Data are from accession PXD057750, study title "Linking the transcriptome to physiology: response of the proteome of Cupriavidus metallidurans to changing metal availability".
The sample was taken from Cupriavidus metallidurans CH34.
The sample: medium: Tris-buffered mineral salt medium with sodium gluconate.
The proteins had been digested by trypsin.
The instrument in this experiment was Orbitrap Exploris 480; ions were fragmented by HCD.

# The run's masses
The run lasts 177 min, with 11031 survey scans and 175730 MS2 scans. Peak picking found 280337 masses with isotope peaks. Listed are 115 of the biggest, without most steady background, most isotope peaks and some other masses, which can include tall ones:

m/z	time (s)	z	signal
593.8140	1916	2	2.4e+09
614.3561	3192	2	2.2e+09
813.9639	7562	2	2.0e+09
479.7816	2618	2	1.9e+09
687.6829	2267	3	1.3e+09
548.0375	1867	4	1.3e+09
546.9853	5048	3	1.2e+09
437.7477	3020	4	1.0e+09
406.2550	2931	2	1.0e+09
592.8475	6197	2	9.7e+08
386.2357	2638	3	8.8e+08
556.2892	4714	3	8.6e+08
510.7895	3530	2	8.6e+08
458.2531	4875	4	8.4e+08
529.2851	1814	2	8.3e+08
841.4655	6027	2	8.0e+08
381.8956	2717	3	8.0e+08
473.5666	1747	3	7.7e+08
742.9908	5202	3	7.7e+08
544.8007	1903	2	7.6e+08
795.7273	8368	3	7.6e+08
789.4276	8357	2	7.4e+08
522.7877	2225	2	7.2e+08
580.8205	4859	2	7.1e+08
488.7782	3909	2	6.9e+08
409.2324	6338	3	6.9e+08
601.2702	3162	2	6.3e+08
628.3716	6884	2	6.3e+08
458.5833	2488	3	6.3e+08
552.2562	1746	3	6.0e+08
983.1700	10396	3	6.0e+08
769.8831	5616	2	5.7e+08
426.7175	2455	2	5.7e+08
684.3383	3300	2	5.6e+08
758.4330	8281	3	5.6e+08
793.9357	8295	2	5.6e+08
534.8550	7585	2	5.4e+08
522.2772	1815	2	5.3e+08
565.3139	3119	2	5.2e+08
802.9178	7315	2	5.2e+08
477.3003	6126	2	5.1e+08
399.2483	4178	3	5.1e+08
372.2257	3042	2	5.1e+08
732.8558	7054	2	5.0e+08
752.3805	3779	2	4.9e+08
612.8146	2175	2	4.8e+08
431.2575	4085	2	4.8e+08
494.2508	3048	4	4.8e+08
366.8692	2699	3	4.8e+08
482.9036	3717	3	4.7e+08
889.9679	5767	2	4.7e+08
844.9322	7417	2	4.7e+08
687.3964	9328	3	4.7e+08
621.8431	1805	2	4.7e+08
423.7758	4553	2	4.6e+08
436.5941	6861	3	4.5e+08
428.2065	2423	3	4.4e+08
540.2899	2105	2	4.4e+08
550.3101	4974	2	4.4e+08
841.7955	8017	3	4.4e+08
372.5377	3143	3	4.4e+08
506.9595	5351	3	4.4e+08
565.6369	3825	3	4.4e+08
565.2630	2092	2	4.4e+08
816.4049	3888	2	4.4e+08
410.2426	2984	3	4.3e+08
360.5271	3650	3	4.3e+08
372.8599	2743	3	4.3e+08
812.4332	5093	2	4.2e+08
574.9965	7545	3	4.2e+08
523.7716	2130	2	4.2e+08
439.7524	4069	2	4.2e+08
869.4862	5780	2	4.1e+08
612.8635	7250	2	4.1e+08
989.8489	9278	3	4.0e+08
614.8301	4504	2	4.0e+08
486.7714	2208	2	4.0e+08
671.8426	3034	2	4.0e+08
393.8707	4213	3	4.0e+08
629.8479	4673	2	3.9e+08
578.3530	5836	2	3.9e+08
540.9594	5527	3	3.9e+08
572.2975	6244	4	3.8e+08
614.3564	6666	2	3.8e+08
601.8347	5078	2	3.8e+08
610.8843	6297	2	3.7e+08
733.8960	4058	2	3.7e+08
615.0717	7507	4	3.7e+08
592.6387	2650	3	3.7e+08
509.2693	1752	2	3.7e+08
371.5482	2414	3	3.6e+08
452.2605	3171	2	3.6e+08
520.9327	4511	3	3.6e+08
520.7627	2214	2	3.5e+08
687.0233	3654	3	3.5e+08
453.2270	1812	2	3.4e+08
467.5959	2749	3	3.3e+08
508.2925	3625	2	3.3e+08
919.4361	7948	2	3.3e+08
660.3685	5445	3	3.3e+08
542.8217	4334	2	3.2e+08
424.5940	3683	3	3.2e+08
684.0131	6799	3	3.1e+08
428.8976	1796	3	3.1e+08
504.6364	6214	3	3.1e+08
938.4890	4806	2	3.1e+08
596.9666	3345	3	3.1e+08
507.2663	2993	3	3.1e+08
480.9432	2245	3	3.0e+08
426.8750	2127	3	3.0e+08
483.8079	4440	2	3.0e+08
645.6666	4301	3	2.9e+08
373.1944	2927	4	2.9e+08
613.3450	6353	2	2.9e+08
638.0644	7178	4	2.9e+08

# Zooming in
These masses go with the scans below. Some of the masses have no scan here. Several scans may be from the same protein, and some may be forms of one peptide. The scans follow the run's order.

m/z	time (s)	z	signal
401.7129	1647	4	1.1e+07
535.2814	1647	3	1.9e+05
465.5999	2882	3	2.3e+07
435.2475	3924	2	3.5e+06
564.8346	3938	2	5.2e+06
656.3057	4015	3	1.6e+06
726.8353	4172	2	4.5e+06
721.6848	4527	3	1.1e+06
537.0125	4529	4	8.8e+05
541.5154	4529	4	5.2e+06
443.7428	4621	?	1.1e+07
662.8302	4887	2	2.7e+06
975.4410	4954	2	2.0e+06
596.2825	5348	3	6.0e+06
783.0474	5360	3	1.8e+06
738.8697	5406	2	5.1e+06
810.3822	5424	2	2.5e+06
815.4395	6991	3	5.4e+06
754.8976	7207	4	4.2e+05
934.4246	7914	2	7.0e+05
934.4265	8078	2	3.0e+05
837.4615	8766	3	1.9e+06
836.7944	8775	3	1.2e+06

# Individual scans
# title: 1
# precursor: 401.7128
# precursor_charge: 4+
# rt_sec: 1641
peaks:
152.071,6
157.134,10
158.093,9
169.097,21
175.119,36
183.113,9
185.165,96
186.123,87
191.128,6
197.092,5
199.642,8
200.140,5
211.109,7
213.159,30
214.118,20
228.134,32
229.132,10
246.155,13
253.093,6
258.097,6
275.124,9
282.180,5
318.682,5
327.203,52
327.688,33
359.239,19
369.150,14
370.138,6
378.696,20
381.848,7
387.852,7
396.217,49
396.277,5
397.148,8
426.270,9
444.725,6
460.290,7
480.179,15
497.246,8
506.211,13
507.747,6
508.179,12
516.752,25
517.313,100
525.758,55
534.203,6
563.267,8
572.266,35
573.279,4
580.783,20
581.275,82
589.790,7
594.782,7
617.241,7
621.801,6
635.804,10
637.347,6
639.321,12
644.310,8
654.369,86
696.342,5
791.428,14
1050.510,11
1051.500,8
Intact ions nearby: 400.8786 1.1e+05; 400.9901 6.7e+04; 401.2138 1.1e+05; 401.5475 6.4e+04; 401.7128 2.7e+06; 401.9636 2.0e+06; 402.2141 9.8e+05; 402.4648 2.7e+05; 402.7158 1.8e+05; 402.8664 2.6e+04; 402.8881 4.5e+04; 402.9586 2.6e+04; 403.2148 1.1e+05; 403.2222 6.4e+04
Plausible peptides:
#1 VINVQGSDHHGTIAR: secure, 99%
Protein: Arginine--tRNA ligase (argS, Q1LS94)
Ions assigned: 158.093 y1-NH3 | 175.119 y1 | 185.165 a2 | 186.123 int NV-CO | 200.140 int IN-CO | 213.159 b2 | 214.118 int NV | 228.134 int IN | 229.132 y2-NH3 | 246.155 y2 | 253.093 int DH | 275.124 int HH | 318.682 y6-H2O²⁺ | 327.203 b3 | 327.688 y6²⁺ | 359.239 y3 | 396.217 y7²⁺ | 397.148 int GSDH | 426.270 b4 | 444.725 y8-H2O²⁺ | 460.290 y4 | 497.246 y9²⁺ | 516.752 y10-H2O²⁺ | 517.313 y5 | 525.758 y10²⁺ | 580.783 y11-H2O²⁺ | 581.275 y11-NH3²⁺ | 589.790 y11²⁺ | 637.347 y6-NH3 | 639.321 y12²⁺ | 654.369 y6 | 696.342 y13²⁺ | 791.428 y7 | 1050.510 y10

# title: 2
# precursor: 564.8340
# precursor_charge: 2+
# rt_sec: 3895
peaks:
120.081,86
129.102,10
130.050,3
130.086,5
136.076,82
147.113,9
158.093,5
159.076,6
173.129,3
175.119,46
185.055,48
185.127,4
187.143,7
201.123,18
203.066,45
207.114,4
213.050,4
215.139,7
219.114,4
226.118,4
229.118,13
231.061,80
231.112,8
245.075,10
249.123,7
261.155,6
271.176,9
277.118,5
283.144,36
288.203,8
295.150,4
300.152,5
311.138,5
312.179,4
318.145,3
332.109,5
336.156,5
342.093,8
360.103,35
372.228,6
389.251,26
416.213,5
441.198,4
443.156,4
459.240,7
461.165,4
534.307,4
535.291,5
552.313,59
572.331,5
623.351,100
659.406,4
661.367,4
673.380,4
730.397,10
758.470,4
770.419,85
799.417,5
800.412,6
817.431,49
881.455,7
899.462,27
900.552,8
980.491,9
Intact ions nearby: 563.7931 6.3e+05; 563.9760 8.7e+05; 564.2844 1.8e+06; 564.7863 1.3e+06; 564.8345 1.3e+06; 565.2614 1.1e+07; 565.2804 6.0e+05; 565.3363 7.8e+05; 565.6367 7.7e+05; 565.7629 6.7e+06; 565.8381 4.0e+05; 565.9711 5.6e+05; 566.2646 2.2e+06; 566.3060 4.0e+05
Plausible peptides:
#1 VEAAVQSLIAK: probable, 90%
Protein: Arginine--tRNA ligase (argS, Q1LS94)
Ions assigned: 129.102 y1-H2O | 130.086 y1-NH3 | 147.113 y1 | 201.123 a2 | 229.118 b2 | 300.152 b3 | 659.406 y6 | 758.470 y7 | 900.552 y9
Looks chimeric with: DDEFAYTIR (2+, m/z 565.26): 175.119 y1 | 231.061 b2 | 288.203 y2 | 360.103 b3 | 389.251 y3 | 552.313 y4 | 623.351 y5 | 770.419 y6 | 899.462 y7

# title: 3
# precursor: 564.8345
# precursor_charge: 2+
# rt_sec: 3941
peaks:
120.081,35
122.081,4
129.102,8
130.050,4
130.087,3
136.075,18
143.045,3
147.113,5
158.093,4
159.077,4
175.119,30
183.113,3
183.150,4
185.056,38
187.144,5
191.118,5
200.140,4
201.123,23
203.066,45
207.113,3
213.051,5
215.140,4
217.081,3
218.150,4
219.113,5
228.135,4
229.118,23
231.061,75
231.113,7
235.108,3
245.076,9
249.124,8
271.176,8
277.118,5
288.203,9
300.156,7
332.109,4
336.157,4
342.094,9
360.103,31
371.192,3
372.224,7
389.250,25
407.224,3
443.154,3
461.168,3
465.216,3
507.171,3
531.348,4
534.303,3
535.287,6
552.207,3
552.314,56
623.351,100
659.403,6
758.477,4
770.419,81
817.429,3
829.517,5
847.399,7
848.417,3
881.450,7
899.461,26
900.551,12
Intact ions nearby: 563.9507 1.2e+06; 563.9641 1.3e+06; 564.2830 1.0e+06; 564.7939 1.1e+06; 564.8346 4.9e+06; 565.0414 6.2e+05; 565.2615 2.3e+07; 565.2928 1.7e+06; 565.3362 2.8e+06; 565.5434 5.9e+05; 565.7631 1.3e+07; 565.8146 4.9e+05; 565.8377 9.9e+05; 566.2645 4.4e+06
Same precursor as scan 2. Recurring here: that scan's b2, b3, y1, y6, y7 and y9.
Plausible peptides:
#1 VEAAVQSLIAK: probable, 90%
Protein: Arginine--tRNA ligase (argS, Q1LS94)
Ions assigned: 129.102 y1-H2O | 130.087 y1-NH3 | 147.113 y1 | 200.140 y2-H2O | 201.123 a2 | 218.150 y2 | 229.118 b2 | 300.156 b3 | 371.192 b4 | 531.348 y5 | 659.403 y6 | 758.477 y7 | 829.517 y8 | 900.551 y9
Looks chimeric with: DDEFAYTIR (2+, m/z 565.26): 175.119 y1 | 231.061 b2 | 288.203 y2 | 360.103 b3 | 389.250 y3 | 507.171 b4 | 552.314 y4 | 623.351 y5 | 770.419 y6 | 899.461 y7

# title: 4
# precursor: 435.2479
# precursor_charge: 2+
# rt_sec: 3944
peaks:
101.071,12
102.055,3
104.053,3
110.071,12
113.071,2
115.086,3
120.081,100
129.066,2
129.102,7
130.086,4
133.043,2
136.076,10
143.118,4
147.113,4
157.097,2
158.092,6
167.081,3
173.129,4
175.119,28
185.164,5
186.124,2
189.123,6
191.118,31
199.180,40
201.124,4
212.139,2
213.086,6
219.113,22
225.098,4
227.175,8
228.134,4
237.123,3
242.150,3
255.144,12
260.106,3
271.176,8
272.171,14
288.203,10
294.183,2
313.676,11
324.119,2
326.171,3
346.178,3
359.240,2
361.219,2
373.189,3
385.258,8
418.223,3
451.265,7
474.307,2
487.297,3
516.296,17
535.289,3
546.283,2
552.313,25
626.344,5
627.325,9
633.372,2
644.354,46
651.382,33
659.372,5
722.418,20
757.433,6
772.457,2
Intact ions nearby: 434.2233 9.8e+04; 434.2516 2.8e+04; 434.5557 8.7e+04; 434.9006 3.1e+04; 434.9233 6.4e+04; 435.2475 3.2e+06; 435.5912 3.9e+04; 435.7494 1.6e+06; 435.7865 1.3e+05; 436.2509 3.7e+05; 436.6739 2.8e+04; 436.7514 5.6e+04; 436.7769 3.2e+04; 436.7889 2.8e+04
Plausible peptides:
#1 FAVTYLR: secure, 99%
Protein: Arginine--tRNA ligase (argS, Q1LS94)
Ions assigned: 120.081 imm F | 136.076 imm Y | 158.092 y1-NH3 | 173.129 int VT-CO | 175.119 y1 | 191.118 a2 | 201.124 int VT | 219.113 b2 | 271.176 y2-NH3 | 288.203 y2 | 451.265 y3 | 535.289 y4-NH3 | 552.313 y4 | 633.372 y5-H2O | 651.382 y5 | 722.418 y6
Looks chimeric with: LIQMLPR (2+, m/z 435.77): 227.175 b2 | 272.171 y2 | 385.258 y3 | 516.296 y4 | 644.354 y5 | 757.433 y6

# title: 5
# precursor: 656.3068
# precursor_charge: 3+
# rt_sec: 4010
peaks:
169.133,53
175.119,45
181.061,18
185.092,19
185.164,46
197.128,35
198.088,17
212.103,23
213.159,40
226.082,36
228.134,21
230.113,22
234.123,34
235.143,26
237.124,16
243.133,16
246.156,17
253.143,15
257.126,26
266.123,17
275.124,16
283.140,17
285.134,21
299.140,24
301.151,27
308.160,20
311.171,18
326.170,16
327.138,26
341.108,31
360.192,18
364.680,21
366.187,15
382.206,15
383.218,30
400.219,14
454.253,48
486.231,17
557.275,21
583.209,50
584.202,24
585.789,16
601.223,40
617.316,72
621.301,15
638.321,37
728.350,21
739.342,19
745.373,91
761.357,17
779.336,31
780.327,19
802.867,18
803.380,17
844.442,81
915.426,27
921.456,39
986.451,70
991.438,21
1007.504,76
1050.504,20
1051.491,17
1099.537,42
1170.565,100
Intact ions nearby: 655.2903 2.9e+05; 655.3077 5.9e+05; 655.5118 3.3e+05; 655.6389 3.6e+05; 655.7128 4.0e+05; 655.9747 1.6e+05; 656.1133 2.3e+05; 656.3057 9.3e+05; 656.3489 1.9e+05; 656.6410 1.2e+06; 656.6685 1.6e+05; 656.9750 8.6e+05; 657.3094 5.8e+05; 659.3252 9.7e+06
Plausible peptides:
#1 QNDENPVYYVQYAHAR: secure, 99%
Protein: Arginine--tRNA ligase (argS, Q1LS94)
Ions assigned: 169.133 int PV-CO | 175.119 y1 | 197.128 int PV | 212.103 int NP | 226.082 b2-NH3 | 228.134 int VQ | 246.156 y2 | 311.171 int NPV | 341.108 b3-NH3 | 360.192 int PVY | 364.680 y6-NH3²⁺ | 366.187 y3-NH3 | 383.218 y3 | 454.253 y4 | 583.209 b5-H2O | 585.789 y9²⁺ | 601.223 b5 | 617.316 y5 | 728.350 y6-NH3 | 745.373 y6 | 779.336 b7-H2O | 844.442 y7 | 1007.504 y8 | 1170.565 y9

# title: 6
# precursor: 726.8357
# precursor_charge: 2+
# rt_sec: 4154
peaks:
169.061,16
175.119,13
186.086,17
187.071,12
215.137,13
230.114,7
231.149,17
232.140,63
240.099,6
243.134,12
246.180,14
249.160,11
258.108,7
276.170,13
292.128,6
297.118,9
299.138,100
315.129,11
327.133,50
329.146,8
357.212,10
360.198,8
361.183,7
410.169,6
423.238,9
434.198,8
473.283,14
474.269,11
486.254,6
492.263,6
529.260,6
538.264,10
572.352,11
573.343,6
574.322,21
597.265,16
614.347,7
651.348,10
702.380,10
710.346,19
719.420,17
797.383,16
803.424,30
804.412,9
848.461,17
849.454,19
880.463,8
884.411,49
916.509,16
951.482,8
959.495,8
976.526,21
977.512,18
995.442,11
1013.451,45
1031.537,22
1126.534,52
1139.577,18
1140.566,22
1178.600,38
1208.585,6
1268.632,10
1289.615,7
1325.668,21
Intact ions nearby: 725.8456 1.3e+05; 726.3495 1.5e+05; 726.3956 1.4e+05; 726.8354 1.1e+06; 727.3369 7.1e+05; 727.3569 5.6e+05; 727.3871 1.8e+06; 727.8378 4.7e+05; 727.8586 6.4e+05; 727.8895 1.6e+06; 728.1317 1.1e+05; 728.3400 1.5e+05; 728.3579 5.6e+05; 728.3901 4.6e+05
Plausible peptides:
#1 YYLESSLYSDGR: secure, 99%
Protein: Arginine--tRNA ligase (argS, Q1LS94)
Ions assigned: 175.119 y1 | 215.137 int LE-CO | 232.140 y2 | 243.134 int LE | 299.138 a2 | 327.133 b2 | 434.198 y4 | 597.265 y5 | 710.346 y6 | 797.383 y7 | 884.411 y8 | 995.442 y9-H2O | 1013.451 y9 | 1126.534 y10
Looks chimeric with: KFFDITQAQEVK (2+, m/z 727.39): 246.180 y2 | 276.170 b2 | 423.238 b3 | 538.264 b4 | 574.322 y5 | 651.348 b5 | 702.380 y6 | 803.424 y7 | 916.509 y8 | 1031.537 y9 | 1178.600 y10 | 1208.585 b10 | 1325.668 y11

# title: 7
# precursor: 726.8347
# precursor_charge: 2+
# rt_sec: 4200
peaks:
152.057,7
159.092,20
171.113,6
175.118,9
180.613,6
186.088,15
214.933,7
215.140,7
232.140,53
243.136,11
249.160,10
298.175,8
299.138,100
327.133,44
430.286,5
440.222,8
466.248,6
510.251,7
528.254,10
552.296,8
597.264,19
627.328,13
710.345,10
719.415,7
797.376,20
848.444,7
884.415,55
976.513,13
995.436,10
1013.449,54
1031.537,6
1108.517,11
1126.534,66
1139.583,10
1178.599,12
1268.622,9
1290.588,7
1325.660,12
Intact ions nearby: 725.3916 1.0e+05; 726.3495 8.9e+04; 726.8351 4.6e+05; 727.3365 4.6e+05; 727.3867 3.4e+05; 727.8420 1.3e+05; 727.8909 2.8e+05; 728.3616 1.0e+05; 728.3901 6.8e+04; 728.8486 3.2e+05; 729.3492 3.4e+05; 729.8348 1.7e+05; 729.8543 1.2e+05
The same precursor as scan 6. Recurring here: that scan's y1, y2, y5, y6, y7, y8, y9 and y10.
Plausible peptides:
#1 YYLESSLYSDGR: secure, 99%
Protein: Arginine--tRNA ligase (argS, Q1LS94)
Ions assigned: 175.118 y1 | 232.140 y2 | 299.138 a2 | 327.133 b2 | 440.222 b3 | 597.264 y5 | 710.345 y6 | 797.376 y7 | 884.415 y8 | 995.436 y9-H2O | 1013.449 y9 | 1108.517 y10-H2O | 1126.534 y10

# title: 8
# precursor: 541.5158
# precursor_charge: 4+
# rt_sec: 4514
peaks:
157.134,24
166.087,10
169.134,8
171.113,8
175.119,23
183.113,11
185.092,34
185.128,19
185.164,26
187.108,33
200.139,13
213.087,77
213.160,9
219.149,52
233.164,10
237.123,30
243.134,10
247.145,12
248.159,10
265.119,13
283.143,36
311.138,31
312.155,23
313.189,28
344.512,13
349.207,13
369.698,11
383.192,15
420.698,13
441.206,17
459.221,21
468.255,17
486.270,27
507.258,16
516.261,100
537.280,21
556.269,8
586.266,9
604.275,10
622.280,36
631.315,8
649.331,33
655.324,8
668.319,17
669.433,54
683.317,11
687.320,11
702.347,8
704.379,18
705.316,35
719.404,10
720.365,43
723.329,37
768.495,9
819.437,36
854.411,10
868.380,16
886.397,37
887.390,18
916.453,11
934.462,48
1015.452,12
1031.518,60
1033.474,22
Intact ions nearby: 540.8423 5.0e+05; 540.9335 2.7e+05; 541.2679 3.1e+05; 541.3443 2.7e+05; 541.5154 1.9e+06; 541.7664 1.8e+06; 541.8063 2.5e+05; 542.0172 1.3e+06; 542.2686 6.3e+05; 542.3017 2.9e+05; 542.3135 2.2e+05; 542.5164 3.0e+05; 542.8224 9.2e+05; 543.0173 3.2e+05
Plausible peptides:
#1 KGDGTYTYFVPDVAYHTTK: secure, 99%
Protein: Arginine--tRNA ligase (argS, Q1LS94)
Ions assigned: 171.113 int VA | 185.092 int PD-CO | 213.087 int PD | 219.149 int FV-CO | 237.123 int TY-CO | 247.145 int FV | 248.159 y2 | 265.119 int TY | 283.143 b3-H2O | 311.138 int YF | 312.155 y8³⁺ | 344.512 y9³⁺ | 349.207 y3 | 383.192 int PDVA | 441.206 b5-H2O | 459.221 b5 | 468.255 y4-H2O | 486.270 y4 | 507.258 y9-H2O²⁺ | 516.261 y9²⁺ | 604.275 b6-H2O | 622.280 b6 | 631.315 y5-H2O | 649.331 y5 | 683.317 int PDVAYH | 702.347 y6-H2O | 705.316 b7-H2O | 720.365 y6 | 723.329 b7 | 819.437 y7 | 868.380 b8-H2O | 886.397 b8 | 916.453 y8-H2O | 934.462 y8 | 1015.452 b9-H2O | 1031.518 y9 | 1033.474 b9

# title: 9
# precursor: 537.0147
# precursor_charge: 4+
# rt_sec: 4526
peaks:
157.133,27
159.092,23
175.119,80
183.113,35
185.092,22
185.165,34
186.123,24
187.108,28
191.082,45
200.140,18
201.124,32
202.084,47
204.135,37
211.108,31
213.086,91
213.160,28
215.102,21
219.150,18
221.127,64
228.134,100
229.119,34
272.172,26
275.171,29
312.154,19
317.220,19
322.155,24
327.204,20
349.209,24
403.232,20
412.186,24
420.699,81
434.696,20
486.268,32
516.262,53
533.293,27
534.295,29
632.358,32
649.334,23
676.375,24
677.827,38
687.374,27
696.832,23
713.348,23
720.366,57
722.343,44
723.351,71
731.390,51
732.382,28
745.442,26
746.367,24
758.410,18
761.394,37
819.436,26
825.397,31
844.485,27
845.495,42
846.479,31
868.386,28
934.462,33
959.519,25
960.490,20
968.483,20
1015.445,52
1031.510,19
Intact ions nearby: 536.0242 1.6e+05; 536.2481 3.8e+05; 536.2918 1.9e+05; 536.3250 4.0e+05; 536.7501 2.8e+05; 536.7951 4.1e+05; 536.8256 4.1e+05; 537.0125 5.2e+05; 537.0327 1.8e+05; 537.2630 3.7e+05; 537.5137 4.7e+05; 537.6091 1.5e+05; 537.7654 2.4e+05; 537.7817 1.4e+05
Plausible peptides:
#1 KGDGT(-18.01)YTYFVPDVAYHTTK: outside chance, 35%
#2 KGDGTYT(-18.01)YFVPDVAYHTTK: outside chance, 25%
#3 KGD(-18.01)GTYTYFVPDVAYHTTK: outside chance, 25%
Protein: Arginine--tRNA ligase (argS, Q1LS94)
Ions assigned under the best match: 186.123 b2 | 312.154 y8³⁺ | 349.209 y3 | 434.696 b8²⁺ | 486.268 y4 | 516.262 y9²⁺ | 649.334 y5 | 713.348 b13²⁺ | 720.366 y6 | 819.436 y7 | 868.386 b8 | 934.462 y8 | 1015.445 b9 | 1031.510 y9

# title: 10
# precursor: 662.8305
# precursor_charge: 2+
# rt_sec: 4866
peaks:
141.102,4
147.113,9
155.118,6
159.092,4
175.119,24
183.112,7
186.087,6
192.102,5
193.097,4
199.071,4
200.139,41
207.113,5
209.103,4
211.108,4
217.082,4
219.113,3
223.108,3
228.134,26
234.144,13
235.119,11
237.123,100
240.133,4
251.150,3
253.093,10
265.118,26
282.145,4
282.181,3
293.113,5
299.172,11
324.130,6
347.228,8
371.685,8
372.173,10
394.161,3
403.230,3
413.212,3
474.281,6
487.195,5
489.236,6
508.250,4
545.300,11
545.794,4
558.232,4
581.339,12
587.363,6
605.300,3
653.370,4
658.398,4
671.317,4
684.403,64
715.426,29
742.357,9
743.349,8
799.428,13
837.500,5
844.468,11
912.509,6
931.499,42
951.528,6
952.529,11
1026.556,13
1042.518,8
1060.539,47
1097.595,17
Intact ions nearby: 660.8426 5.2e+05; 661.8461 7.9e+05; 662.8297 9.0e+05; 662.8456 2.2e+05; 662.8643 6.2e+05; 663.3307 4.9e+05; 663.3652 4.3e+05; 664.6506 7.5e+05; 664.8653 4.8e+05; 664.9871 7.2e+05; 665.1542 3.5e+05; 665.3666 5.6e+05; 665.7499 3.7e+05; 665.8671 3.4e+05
Plausible peptides:
#1 TYESEGALWLR: secure, 99%
Protein: Arginine--tRNA ligase (argS, Q1LS94)
Ions assigned: 159.092 imm W | 175.119 y1 | 199.071 int ES-H2O | 217.082 int ES | 237.123 a2 | 265.118 b2 | 293.113 int YE | 394.161 b3 | 474.281 y3 | 587.363 y4 | 658.398 y5 | 715.426 y6 | 844.468 y7 | 931.499 y8 | 1042.518 y9-H2O | 1060.539 y9

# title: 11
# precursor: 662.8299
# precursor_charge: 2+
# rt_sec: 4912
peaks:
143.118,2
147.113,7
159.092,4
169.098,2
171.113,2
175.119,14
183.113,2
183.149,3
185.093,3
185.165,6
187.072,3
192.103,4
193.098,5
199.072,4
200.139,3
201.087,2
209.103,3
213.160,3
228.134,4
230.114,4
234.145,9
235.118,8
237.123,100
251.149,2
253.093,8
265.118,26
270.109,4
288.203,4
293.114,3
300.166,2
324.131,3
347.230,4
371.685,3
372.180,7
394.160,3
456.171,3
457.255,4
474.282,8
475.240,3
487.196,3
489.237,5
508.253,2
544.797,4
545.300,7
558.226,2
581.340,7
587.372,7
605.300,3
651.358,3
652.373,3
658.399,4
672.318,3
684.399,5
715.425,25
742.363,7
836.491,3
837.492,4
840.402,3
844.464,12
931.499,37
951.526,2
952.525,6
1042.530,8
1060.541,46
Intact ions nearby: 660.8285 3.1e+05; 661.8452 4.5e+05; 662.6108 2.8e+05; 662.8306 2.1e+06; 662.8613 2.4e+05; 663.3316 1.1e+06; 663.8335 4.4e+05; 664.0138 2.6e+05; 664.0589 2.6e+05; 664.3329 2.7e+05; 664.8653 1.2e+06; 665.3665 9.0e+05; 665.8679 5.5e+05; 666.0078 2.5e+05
Same precursor as scan 10. The peaks in common include that scan's y1, y3, y4, y5, y6, y7, y8 and y9.
Plausible peptides:
#1 TYESEGALWLR: secure, 99%
Protein: Arginine--tRNA ligase (argS, Q1LS94)
Ions assigned: 159.092 imm W | 175.119 y1 | 187.072 int EG | 237.123 a2 | 265.118 b2 | 288.203 y2 | 293.114 int YE | 394.160 b3 | 457.255 y3-NH3 | 474.282 y3 | 587.372 y4 | 658.399 y5 | 715.425 y6 | 844.464 y7 | 931.499 y8 | 1042.530 y9-H2O | 1060.541 y9

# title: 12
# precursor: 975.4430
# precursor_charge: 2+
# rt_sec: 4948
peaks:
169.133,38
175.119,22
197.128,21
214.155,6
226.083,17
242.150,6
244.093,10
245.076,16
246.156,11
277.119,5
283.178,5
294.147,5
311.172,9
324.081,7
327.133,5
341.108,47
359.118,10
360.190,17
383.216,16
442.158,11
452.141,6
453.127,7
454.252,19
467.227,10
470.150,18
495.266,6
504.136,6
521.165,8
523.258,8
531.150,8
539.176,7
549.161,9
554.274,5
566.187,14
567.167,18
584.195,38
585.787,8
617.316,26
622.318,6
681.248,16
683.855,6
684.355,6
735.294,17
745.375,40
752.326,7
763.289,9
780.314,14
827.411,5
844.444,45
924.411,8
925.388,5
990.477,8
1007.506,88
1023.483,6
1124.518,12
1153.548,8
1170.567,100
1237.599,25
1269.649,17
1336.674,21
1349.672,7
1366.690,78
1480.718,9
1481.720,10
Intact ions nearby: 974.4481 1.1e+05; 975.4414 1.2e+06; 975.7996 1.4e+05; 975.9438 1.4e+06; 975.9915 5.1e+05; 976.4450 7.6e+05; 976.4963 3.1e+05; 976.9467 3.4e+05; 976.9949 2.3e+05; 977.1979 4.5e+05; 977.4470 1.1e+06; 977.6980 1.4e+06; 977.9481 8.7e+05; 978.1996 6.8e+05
Against scan 5, this peptide measures about 17.03 Da lighter. The peaks in common include scan 5's y3, y4, y5, y6, y7, y8, y9 and y9²⁺. Shifted by that mass: scan 5's b5 to 584.195.
Plausible peptides:
#1 (-17.03)-QNDENPVYYVQYAHAR: secure, 99%
Protein: Arginine--tRNA ligase (argS, Q1LS94)
Ions assigned: 169.133 int PV-CO | 175.119 y1 | 197.128 int PV | 226.083 b2 | 244.093 int EN | 245.076 int DE | 246.156 y2 | 311.172 int NPV | 324.081 b3-NH3 | 327.133 int YY | 341.108 b3 | 359.118 int NDE | 360.190 int PVY | 383.216 y3 | 442.158 a4 | 452.141 b4-H2O | 453.127 b4-NH3 | 454.252 y4 | 470.150 b4 | 523.258 int PVYY | 566.187 b5-H2O | 567.167 b5-NH3 | 584.195 b5 | 585.787 y9²⁺ | 617.316 y5 | 681.248 b6 | 683.855 y11²⁺ | 684.355 y11²⁺+i | 745.375 y6 | 752.326 a7 | 763.289 b7-NH3 | 780.314 b7 | 827.411 y7-NH3 | 844.444 y7 | 990.477 y8-NH3 | 1007.506 y8 | 1153.548 y9-NH3 | 1170.567 y9 | 1269.649 y10 | 1349.672 y11-NH3 | 1366.690 y11

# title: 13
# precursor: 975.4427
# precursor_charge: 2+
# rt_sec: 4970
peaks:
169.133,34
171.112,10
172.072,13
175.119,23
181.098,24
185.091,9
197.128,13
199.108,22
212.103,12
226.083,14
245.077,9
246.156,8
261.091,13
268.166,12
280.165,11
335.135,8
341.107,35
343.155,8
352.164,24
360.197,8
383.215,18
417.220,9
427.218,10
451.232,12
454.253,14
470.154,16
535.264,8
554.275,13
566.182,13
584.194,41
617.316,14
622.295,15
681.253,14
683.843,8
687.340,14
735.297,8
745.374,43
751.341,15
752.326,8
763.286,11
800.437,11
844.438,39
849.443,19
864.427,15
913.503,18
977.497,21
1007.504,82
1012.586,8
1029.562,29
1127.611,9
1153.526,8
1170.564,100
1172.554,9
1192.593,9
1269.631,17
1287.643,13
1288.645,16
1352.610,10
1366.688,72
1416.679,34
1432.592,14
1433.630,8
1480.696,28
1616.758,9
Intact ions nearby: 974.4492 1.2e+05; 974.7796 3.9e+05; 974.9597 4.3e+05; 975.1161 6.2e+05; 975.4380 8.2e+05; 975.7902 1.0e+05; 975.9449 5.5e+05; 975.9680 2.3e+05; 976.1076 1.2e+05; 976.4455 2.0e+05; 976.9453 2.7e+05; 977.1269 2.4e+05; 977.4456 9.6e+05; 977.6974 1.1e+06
Same precursor as scan 12 and at about the same time. The peaks in common include that scan's y5, y6, y7, y8, y9, y10, y11 and y11²⁺.
Plausible peptides:
#1 (-17.03)-QNDENPVYYVQYAHAR: secure, 99%
Protein: Arginine--tRNA ligase (argS, Q1LS94)
Ions assigned: 169.133 int PV-CO | 175.119 y1 | 197.128 int PV | 212.103 int NP | 226.083 b2 | 245.077 int DE | 246.156 y2 | 341.107 b3 | 383.215 y3 | 454.253 y4 | 470.154 b4 | 566.182 b5-H2O | 584.194 b5 | 617.316 y5 | 681.253 b6 | 683.843 y11²⁺ | 745.374 y6 | 763.286 b7-NH3 | 844.438 y7 | 1007.504 y8 | 1153.526 y9-NH3 | 1170.564 y9 | 1269.631 y10 | 1366.688 y11

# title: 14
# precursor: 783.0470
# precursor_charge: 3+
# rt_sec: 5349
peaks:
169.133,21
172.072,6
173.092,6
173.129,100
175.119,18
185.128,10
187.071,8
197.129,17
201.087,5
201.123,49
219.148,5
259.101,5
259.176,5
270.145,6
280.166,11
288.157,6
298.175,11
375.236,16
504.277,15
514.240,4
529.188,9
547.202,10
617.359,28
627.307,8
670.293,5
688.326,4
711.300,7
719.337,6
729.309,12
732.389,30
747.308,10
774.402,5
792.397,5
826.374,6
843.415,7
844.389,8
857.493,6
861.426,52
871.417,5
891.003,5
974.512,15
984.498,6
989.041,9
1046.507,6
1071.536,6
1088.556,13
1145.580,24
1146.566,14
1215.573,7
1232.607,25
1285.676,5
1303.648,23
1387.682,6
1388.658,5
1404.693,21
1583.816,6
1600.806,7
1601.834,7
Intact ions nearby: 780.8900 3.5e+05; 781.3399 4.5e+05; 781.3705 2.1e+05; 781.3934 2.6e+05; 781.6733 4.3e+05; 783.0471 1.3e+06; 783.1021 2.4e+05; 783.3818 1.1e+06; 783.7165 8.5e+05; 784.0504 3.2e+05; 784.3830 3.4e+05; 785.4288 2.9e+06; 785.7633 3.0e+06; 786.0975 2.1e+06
Plausible peptides:
#1 TVSASDGEPVTASGNIEDLESIR: secure, 99%
Protein: Arginine--tRNA ligase (argS, Q1LS94)
Ions assigned: 169.133 int PV-CO | 172.072 int GN | 173.092 int TA | 173.129 a2 | 175.119 y1 | 187.071 int GE | 197.129 int PV | 201.123 b2 | 259.101 int SGN | 270.145 b3-H2O | 280.166 int PVT-H2O | 288.157 b3 | 298.175 int PVT | 375.236 y3 | 504.277 y4 | 617.359 y5 | 729.309 b8-H2O | 732.389 y6 | 747.308 b8 | 792.397 y15-NH3²⁺ | 843.415 y7-H2O | 861.426 y7 | 974.512 y8 | 1071.536 y9-NH3 | 1088.556 y9 | 1145.580 y10 | 1215.573 y11-NH3 | 1232.607 y11 | 1303.648 y12 | 1387.682 y13-NH3 | 1404.693 y13 | 1600.806 y15

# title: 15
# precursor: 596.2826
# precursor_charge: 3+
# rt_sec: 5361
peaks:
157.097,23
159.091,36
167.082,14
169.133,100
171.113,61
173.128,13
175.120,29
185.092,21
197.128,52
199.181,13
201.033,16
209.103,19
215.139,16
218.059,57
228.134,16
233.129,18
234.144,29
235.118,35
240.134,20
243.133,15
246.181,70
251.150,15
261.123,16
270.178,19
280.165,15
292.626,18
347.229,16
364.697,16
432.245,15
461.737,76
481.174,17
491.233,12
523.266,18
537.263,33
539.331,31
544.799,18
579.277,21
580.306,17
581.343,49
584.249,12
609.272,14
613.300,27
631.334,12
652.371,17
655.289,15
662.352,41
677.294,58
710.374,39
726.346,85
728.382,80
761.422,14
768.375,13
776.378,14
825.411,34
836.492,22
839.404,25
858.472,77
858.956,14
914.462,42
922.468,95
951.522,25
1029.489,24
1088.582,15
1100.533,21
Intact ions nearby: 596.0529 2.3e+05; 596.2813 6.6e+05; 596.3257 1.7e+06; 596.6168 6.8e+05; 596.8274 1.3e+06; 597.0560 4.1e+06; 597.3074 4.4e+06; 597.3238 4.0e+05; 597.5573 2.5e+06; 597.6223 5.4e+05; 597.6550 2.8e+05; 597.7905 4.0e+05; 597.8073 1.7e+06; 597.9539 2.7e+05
Plausible peptides:
#1 GC(+57.02)LEAGVADWPAHFTR: probable, 90%
Protein: Arginine--tRNA ligase (argS, Q1LS94)
Ions assigned: 159.091 imm W | 175.120 y1 | 218.059 b2 | 364.697 y6²⁺ | 631.334 y5 | 710.374 y6-H2O | 728.382 y6 | 776.378 y14-H2O²⁺ | 914.462 y7 | 1029.489 y8 | 1100.533 y9

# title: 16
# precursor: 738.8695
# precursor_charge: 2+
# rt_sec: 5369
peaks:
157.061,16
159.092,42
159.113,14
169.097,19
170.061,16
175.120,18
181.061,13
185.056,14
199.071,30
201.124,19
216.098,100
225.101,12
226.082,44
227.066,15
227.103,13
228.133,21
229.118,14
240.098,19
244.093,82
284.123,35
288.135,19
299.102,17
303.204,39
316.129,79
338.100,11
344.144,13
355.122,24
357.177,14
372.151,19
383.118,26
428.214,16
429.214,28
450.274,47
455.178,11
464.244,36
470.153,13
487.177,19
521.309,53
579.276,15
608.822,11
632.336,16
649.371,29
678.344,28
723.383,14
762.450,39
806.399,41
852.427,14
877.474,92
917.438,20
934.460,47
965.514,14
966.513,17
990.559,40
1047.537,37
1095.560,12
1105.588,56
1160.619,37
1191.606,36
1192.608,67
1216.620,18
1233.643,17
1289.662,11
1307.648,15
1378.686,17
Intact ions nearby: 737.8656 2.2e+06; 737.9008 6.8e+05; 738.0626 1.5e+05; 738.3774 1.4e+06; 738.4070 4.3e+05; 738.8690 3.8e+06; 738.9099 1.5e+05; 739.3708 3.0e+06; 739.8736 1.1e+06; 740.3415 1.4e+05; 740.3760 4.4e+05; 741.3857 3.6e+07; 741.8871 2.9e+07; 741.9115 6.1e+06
Plausible peptides:
#1 NEQDIDLQAFGVK: secure, 99%
Protein: Arginine--tRNA ligase (argS, Q1LS94)
Ions assigned: 201.124 int DI-CO | 216.098 a2 | 226.082 b2-H2O | 227.066 b2-NH3 | 229.118 int DI | 244.093 b2 | 303.204 y3 | 344.144 int DID | 355.122 b3-NH3 | 357.177 int QDI | 372.151 b3 | 428.214 int DLQA | 450.274 y4 | 470.153 b4-NH3 | 487.177 b4 | 521.309 y5 | 608.822 y11-NH3²⁺ | 632.336 y6-NH3 | 649.371 y6 | 762.450 y7 | 877.474 y8 | 990.559 y9 | 1105.588 y10 | 1216.620 y11-NH3 | 1233.643 y11
Looks chimeric with: WELLQQVDTSTR (2+, m/z 738.38): 175.120 y1 | 316.129 b2 | 429.214 b3 | 464.244 y4 | 579.276 y5 | 678.344 y6 | 806.399 y7 | 934.460 y8 | 1047.537 y9 | 1160.619 y10 | 1289.662 y11

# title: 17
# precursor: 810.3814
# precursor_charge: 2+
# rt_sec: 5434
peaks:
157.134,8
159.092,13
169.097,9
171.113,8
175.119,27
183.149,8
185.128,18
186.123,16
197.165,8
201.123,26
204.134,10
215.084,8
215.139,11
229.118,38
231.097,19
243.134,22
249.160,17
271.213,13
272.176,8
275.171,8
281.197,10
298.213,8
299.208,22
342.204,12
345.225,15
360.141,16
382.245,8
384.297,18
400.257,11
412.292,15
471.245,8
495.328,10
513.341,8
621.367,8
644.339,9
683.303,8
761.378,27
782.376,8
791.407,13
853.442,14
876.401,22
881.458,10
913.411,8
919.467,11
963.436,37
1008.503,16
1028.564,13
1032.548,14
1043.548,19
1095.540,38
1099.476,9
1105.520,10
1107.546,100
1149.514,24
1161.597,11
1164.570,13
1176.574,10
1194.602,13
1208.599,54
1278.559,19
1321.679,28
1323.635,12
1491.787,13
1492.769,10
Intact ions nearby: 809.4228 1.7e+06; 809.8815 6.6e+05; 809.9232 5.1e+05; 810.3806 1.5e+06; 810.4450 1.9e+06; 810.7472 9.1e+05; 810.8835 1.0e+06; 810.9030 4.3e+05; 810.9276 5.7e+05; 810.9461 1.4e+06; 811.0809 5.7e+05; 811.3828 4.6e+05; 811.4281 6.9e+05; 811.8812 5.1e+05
Plausible peptides:
#1 DLIEWSN(+0.98)GGEETIR: secure, 99%
Protein: Arginine--tRNA ligase (argS, Q1LS94)
Ions assigned: 159.092 imm W | 175.119 y1 | 201.123 a2 | 229.118 b2 | 342.204 b3 | 360.141 int EET | 471.245 b4 | 761.378 y7 | 876.401 y8 | 963.436 y9 | 1149.514 y10 | 1278.559 y11

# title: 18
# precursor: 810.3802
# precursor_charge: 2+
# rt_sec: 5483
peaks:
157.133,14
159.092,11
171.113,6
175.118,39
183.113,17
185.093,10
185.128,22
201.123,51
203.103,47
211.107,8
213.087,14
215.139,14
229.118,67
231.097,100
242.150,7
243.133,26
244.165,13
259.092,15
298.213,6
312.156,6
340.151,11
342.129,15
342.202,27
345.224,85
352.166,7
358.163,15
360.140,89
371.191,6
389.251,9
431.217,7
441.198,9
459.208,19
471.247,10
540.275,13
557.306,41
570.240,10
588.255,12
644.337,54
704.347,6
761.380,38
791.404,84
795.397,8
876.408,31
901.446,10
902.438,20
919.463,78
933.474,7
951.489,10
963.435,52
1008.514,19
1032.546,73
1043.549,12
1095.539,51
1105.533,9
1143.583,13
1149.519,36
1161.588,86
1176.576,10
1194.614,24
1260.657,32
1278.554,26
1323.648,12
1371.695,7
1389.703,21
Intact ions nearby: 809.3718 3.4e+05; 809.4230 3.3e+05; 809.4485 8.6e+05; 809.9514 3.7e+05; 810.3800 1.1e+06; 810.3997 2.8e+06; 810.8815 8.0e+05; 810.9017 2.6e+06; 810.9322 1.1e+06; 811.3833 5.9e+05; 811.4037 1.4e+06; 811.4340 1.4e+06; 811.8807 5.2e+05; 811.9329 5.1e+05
Same precursor as scan 17. Recurring here: scan 17's b3, b4, y1, y7, y8, y9, y10 and y11.
Plausible peptides:
#1 DLIEWSN(+0.98)GGEETIR: secure, 99%
Protein: Arginine--tRNA ligase (argS, Q1LS94)
Ions assigned: 159.092 imm W | 175.118 y1 | 201.123 a2 | 211.107 b2-H2O | 229.118 b2 | 342.129 int EET-H2O | 342.202 b3 | 360.140 int EET | 389.251 y3 | 471.247 b4 | 704.347 y6 | 761.380 y7 | 876.408 y8 | 963.435 y9 | 1149.519 y10 | 1278.554 y11

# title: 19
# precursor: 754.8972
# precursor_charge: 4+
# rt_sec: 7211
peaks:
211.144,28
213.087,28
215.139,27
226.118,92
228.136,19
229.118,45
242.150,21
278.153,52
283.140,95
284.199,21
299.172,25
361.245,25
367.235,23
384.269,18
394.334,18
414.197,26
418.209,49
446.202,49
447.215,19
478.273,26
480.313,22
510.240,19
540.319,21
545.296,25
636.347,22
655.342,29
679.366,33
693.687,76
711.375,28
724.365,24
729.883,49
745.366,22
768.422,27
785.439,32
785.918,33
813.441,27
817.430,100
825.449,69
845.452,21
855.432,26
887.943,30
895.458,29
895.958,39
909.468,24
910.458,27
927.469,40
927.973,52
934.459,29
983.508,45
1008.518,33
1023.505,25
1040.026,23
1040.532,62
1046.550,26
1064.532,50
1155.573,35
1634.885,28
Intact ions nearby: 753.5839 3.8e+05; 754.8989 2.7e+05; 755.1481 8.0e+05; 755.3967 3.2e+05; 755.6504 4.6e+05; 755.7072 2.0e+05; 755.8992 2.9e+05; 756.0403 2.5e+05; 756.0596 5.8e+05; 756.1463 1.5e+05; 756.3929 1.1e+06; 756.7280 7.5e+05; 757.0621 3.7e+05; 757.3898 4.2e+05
Plausible peptides:
#1 AGLQGLDIGIPQGYPDYVLHK(+57.02)M(+15.99)VTVMK: uncertain, 55%
#2 AGLQGLDIGIPQGYPDYVLH(+57.02)KM(+15.99)VTVMK: outside chance, 20%
Protein: Arginine--tRNA ligase (argS, Q1LS94), if the peptide is right
Ions assigned under the best match: 242.150 b3 | 278.153 y2 | 283.140 int PQG | 284.199 int IGI | 299.172 int GLQ | 414.197 int QGLD | 446.202 int PQGY | 478.273 y4 | 540.319 b6 | 545.296 y13³⁺ | 655.342 b7 | 693.687 y17³⁺ | 724.365 y6 | 768.422 b8 | 817.430 y13²⁺ | 825.449 b9 | 927.469 y15²⁺ | 927.973 y15²⁺+i | 1040.026 y17²⁺ | 1046.550 y8

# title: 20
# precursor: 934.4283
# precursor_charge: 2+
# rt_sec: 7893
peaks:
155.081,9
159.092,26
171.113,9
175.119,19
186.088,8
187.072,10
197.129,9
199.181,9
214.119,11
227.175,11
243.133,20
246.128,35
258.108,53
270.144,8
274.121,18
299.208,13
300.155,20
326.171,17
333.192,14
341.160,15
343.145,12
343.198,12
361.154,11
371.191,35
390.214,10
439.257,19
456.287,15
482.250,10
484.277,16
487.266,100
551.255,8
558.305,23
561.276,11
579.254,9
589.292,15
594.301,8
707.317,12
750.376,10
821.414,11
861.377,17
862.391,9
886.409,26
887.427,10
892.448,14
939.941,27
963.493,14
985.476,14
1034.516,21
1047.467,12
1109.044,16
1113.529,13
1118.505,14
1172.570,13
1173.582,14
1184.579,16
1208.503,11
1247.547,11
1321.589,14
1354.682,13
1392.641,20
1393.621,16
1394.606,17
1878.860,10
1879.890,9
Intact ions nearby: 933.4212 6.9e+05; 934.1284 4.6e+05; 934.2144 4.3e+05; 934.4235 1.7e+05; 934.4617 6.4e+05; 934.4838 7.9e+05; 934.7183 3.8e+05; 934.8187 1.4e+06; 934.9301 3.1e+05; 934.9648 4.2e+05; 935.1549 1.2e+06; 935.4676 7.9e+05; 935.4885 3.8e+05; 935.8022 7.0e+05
Plausible peptides:
#1 IC(+57.02)SIFEAWGGADWEAR: secure, 99%
Protein: Arginine--tRNA ligase (argS, Q1LS94)
Ions assigned: 159.092 imm W | 175.119 y1 | 246.128 a2 | 274.121 b2 | 343.145 b3-H2O | 361.154 b3 | 561.276 y4 | 861.377 y8 | 1047.467 y9 | 1118.505 y10 | 1247.547 y11 | 1394.606 y12
Looks chimeric with: EIHELQAAAAVGQMGLAQVYESQFGR (3+, m/z 935.13): 243.133 b2 | 594.301 y5 | 750.376 b6 | 821.414 b7 | 886.409 y7 | 892.448 b8 | 963.493 b9 | 985.476 y8 | 1113.529 y9

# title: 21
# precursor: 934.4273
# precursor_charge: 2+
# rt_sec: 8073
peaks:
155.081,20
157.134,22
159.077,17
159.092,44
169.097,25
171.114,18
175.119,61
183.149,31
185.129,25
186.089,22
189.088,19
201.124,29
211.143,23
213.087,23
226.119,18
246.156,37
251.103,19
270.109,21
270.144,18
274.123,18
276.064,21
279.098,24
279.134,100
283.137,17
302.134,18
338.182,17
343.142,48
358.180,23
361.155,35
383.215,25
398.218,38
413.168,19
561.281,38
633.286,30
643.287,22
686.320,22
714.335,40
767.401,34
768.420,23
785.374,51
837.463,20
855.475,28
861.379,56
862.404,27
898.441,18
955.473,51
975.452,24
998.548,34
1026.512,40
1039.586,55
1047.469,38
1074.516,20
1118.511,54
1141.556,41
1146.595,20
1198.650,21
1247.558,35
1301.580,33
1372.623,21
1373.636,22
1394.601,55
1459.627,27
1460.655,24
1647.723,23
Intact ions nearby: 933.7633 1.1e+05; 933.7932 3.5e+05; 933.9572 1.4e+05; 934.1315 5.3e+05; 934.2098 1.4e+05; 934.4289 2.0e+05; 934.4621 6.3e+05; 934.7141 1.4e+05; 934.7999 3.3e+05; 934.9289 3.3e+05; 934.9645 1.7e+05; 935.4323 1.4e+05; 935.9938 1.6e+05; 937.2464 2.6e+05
The same precursor as scan 20, but 3 min later. Recurring here: that scan's b3, y1, y4, y8, y9, y10, y11 and y12.
Plausible peptides:
#1 IC(+57.02)SIFEAWGGADWEAR: secure, 99%
Protein: Arginine--tRNA ligase (argS, Q1LS94)
Ions assigned: 159.092 imm W | 175.119 y1 | 186.089 int GGA | 246.156 y2 | 274.123 b2 | 343.142 b3-H2O | 361.155 b3 | 561.281 y4 | 861.379 y8 | 1047.469 y9 | 1118.511 y10 | 1247.558 y11 | 1394.601 y12
Looks chimeric with: FLHLSGISLAISTSAC(+57.02)DAGLAAMEHAR (3+, m/z 933.80): 383.215 y3 | 398.218 b3 | 714.335 y6 | 785.374 y7 | 855.475 b8 | 1026.512 y10 | 1301.580 y12 | 1647.723 y16

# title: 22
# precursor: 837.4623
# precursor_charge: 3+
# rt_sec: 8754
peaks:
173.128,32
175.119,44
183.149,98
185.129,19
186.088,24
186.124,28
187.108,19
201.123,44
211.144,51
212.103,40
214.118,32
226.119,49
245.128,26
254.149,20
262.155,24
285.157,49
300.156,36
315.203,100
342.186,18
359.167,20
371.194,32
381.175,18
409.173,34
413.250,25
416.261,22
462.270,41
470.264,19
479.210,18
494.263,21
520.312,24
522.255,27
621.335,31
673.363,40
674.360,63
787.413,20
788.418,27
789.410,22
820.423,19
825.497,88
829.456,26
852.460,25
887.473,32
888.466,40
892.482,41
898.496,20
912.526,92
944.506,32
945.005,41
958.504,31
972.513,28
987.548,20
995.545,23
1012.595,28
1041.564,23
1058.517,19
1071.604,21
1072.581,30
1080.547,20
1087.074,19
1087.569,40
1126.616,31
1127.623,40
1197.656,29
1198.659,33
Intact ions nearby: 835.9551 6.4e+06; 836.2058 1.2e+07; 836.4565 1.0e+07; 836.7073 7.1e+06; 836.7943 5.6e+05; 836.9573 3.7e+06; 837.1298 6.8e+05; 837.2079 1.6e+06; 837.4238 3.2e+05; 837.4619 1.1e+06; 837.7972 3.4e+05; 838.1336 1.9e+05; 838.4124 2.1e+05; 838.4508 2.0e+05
Plausible peptides:
#1 LGELASVDLAAVTAADVSPQAIALGR with an M+2 precursor: probable, 90%
Protein: Arginine--tRNA ligase (argS, Q1LS94)
Ions assigned: 175.119 y1 | 300.156 b3 | 413.250 y8²⁺ | 416.261 y4 | 825.497 y8 | 898.496 b9 | 912.526 y9 | 1126.616 y11 | 1127.623 y11+i | 1197.656 y12 | 1198.659 y12+i

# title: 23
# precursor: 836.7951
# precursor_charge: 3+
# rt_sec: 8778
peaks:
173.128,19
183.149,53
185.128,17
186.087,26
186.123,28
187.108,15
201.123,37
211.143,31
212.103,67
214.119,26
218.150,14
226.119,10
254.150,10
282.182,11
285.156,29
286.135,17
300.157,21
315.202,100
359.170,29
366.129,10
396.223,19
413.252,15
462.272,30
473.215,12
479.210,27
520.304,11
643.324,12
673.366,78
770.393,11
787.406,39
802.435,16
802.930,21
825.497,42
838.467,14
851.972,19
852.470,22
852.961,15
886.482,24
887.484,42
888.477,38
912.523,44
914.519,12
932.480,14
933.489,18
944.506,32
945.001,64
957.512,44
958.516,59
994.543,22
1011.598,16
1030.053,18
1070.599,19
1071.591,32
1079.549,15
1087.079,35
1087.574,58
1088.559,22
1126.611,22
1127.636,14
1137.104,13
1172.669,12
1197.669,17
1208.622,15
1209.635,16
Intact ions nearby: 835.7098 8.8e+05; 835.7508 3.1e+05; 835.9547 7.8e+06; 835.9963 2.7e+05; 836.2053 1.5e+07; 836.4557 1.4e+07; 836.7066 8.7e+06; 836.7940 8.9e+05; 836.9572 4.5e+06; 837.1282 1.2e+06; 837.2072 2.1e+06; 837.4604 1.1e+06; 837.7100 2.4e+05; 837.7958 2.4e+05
Plausible peptides:
#1 LGELASVDLAAVTAADVSPQAIALGR: uncertain, 60%
Protein: Arginine--tRNA ligase (argS, Q1LS94), if the peptide is right
Ions assigned: 300.157 b3 | 413.252 y8²⁺ | 825.497 y8 | 912.523 y9 | 1011.598 y10 | 1197.669 y12

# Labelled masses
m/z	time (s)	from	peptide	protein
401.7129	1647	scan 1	VINVQGSDHHGTIAR	argS
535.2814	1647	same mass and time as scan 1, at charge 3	VINVQGSDHHGTIAR	argS
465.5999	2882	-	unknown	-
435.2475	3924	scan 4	FAVTYLR	argS
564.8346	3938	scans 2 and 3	VEAAVQSLIAK	argS
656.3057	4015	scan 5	QNDENPVYYVQYAHAR	argS
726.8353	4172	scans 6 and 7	YYLESSLYSDGR	argS
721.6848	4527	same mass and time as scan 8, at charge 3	KGDGTYTYFVPDVAYHTTK	argS
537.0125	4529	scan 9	KGDGT(-18.01)YTYFVPDVAYHTTK (site uncertain)	argS
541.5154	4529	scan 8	KGDGTYTYFVPDVAYHTTK	argS
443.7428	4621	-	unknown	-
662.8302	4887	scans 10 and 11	TYESEGALWLR	argS
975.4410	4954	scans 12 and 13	(-17.03)-QNDENPVYYVQYAHAR	argS
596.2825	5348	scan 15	GC(+57.02)LEAGVADWPAHFTR	argS
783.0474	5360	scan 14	TVSASDGEPVTASGNIEDLESIR	argS
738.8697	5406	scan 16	NEQDIDLQAFGVK	argS
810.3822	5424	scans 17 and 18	DLIEWSN(+0.98)GGEETIR	argS
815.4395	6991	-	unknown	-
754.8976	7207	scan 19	AGLQGLDIGIPQGYPDYVLHK(+57.02)M(+15.99)VTVMK (uncertain)	argS, if the peptide is right
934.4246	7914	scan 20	IC(+57.02)SIFEAWGGADWEAR	argS
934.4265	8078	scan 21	IC(+57.02)SIFEAWGGADWEAR	argS
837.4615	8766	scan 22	LGELASVDLAAVTAADVSPQAIALGR with an M+2 precursor	argS
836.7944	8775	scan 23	LGELASVDLAAVTAADVSPQAIALGR (uncertain)	argS, if the peptide is right

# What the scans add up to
- Scans 1, 2, 3, 4, 5, 6, 7, 8, 9, 10, 11, 12, 13, 14, 15, 16, 17, 18, 20, 21 and 22: 13 peptides of Arginine--tRNA ligase (argS, Q1LS94). These scans cover residues 219-241, 243-262, 266-288, 291-301, 315-333, 341-355, 403-432 and 460-517 of its 602 residues. Scans 19 and 23 may belong here too.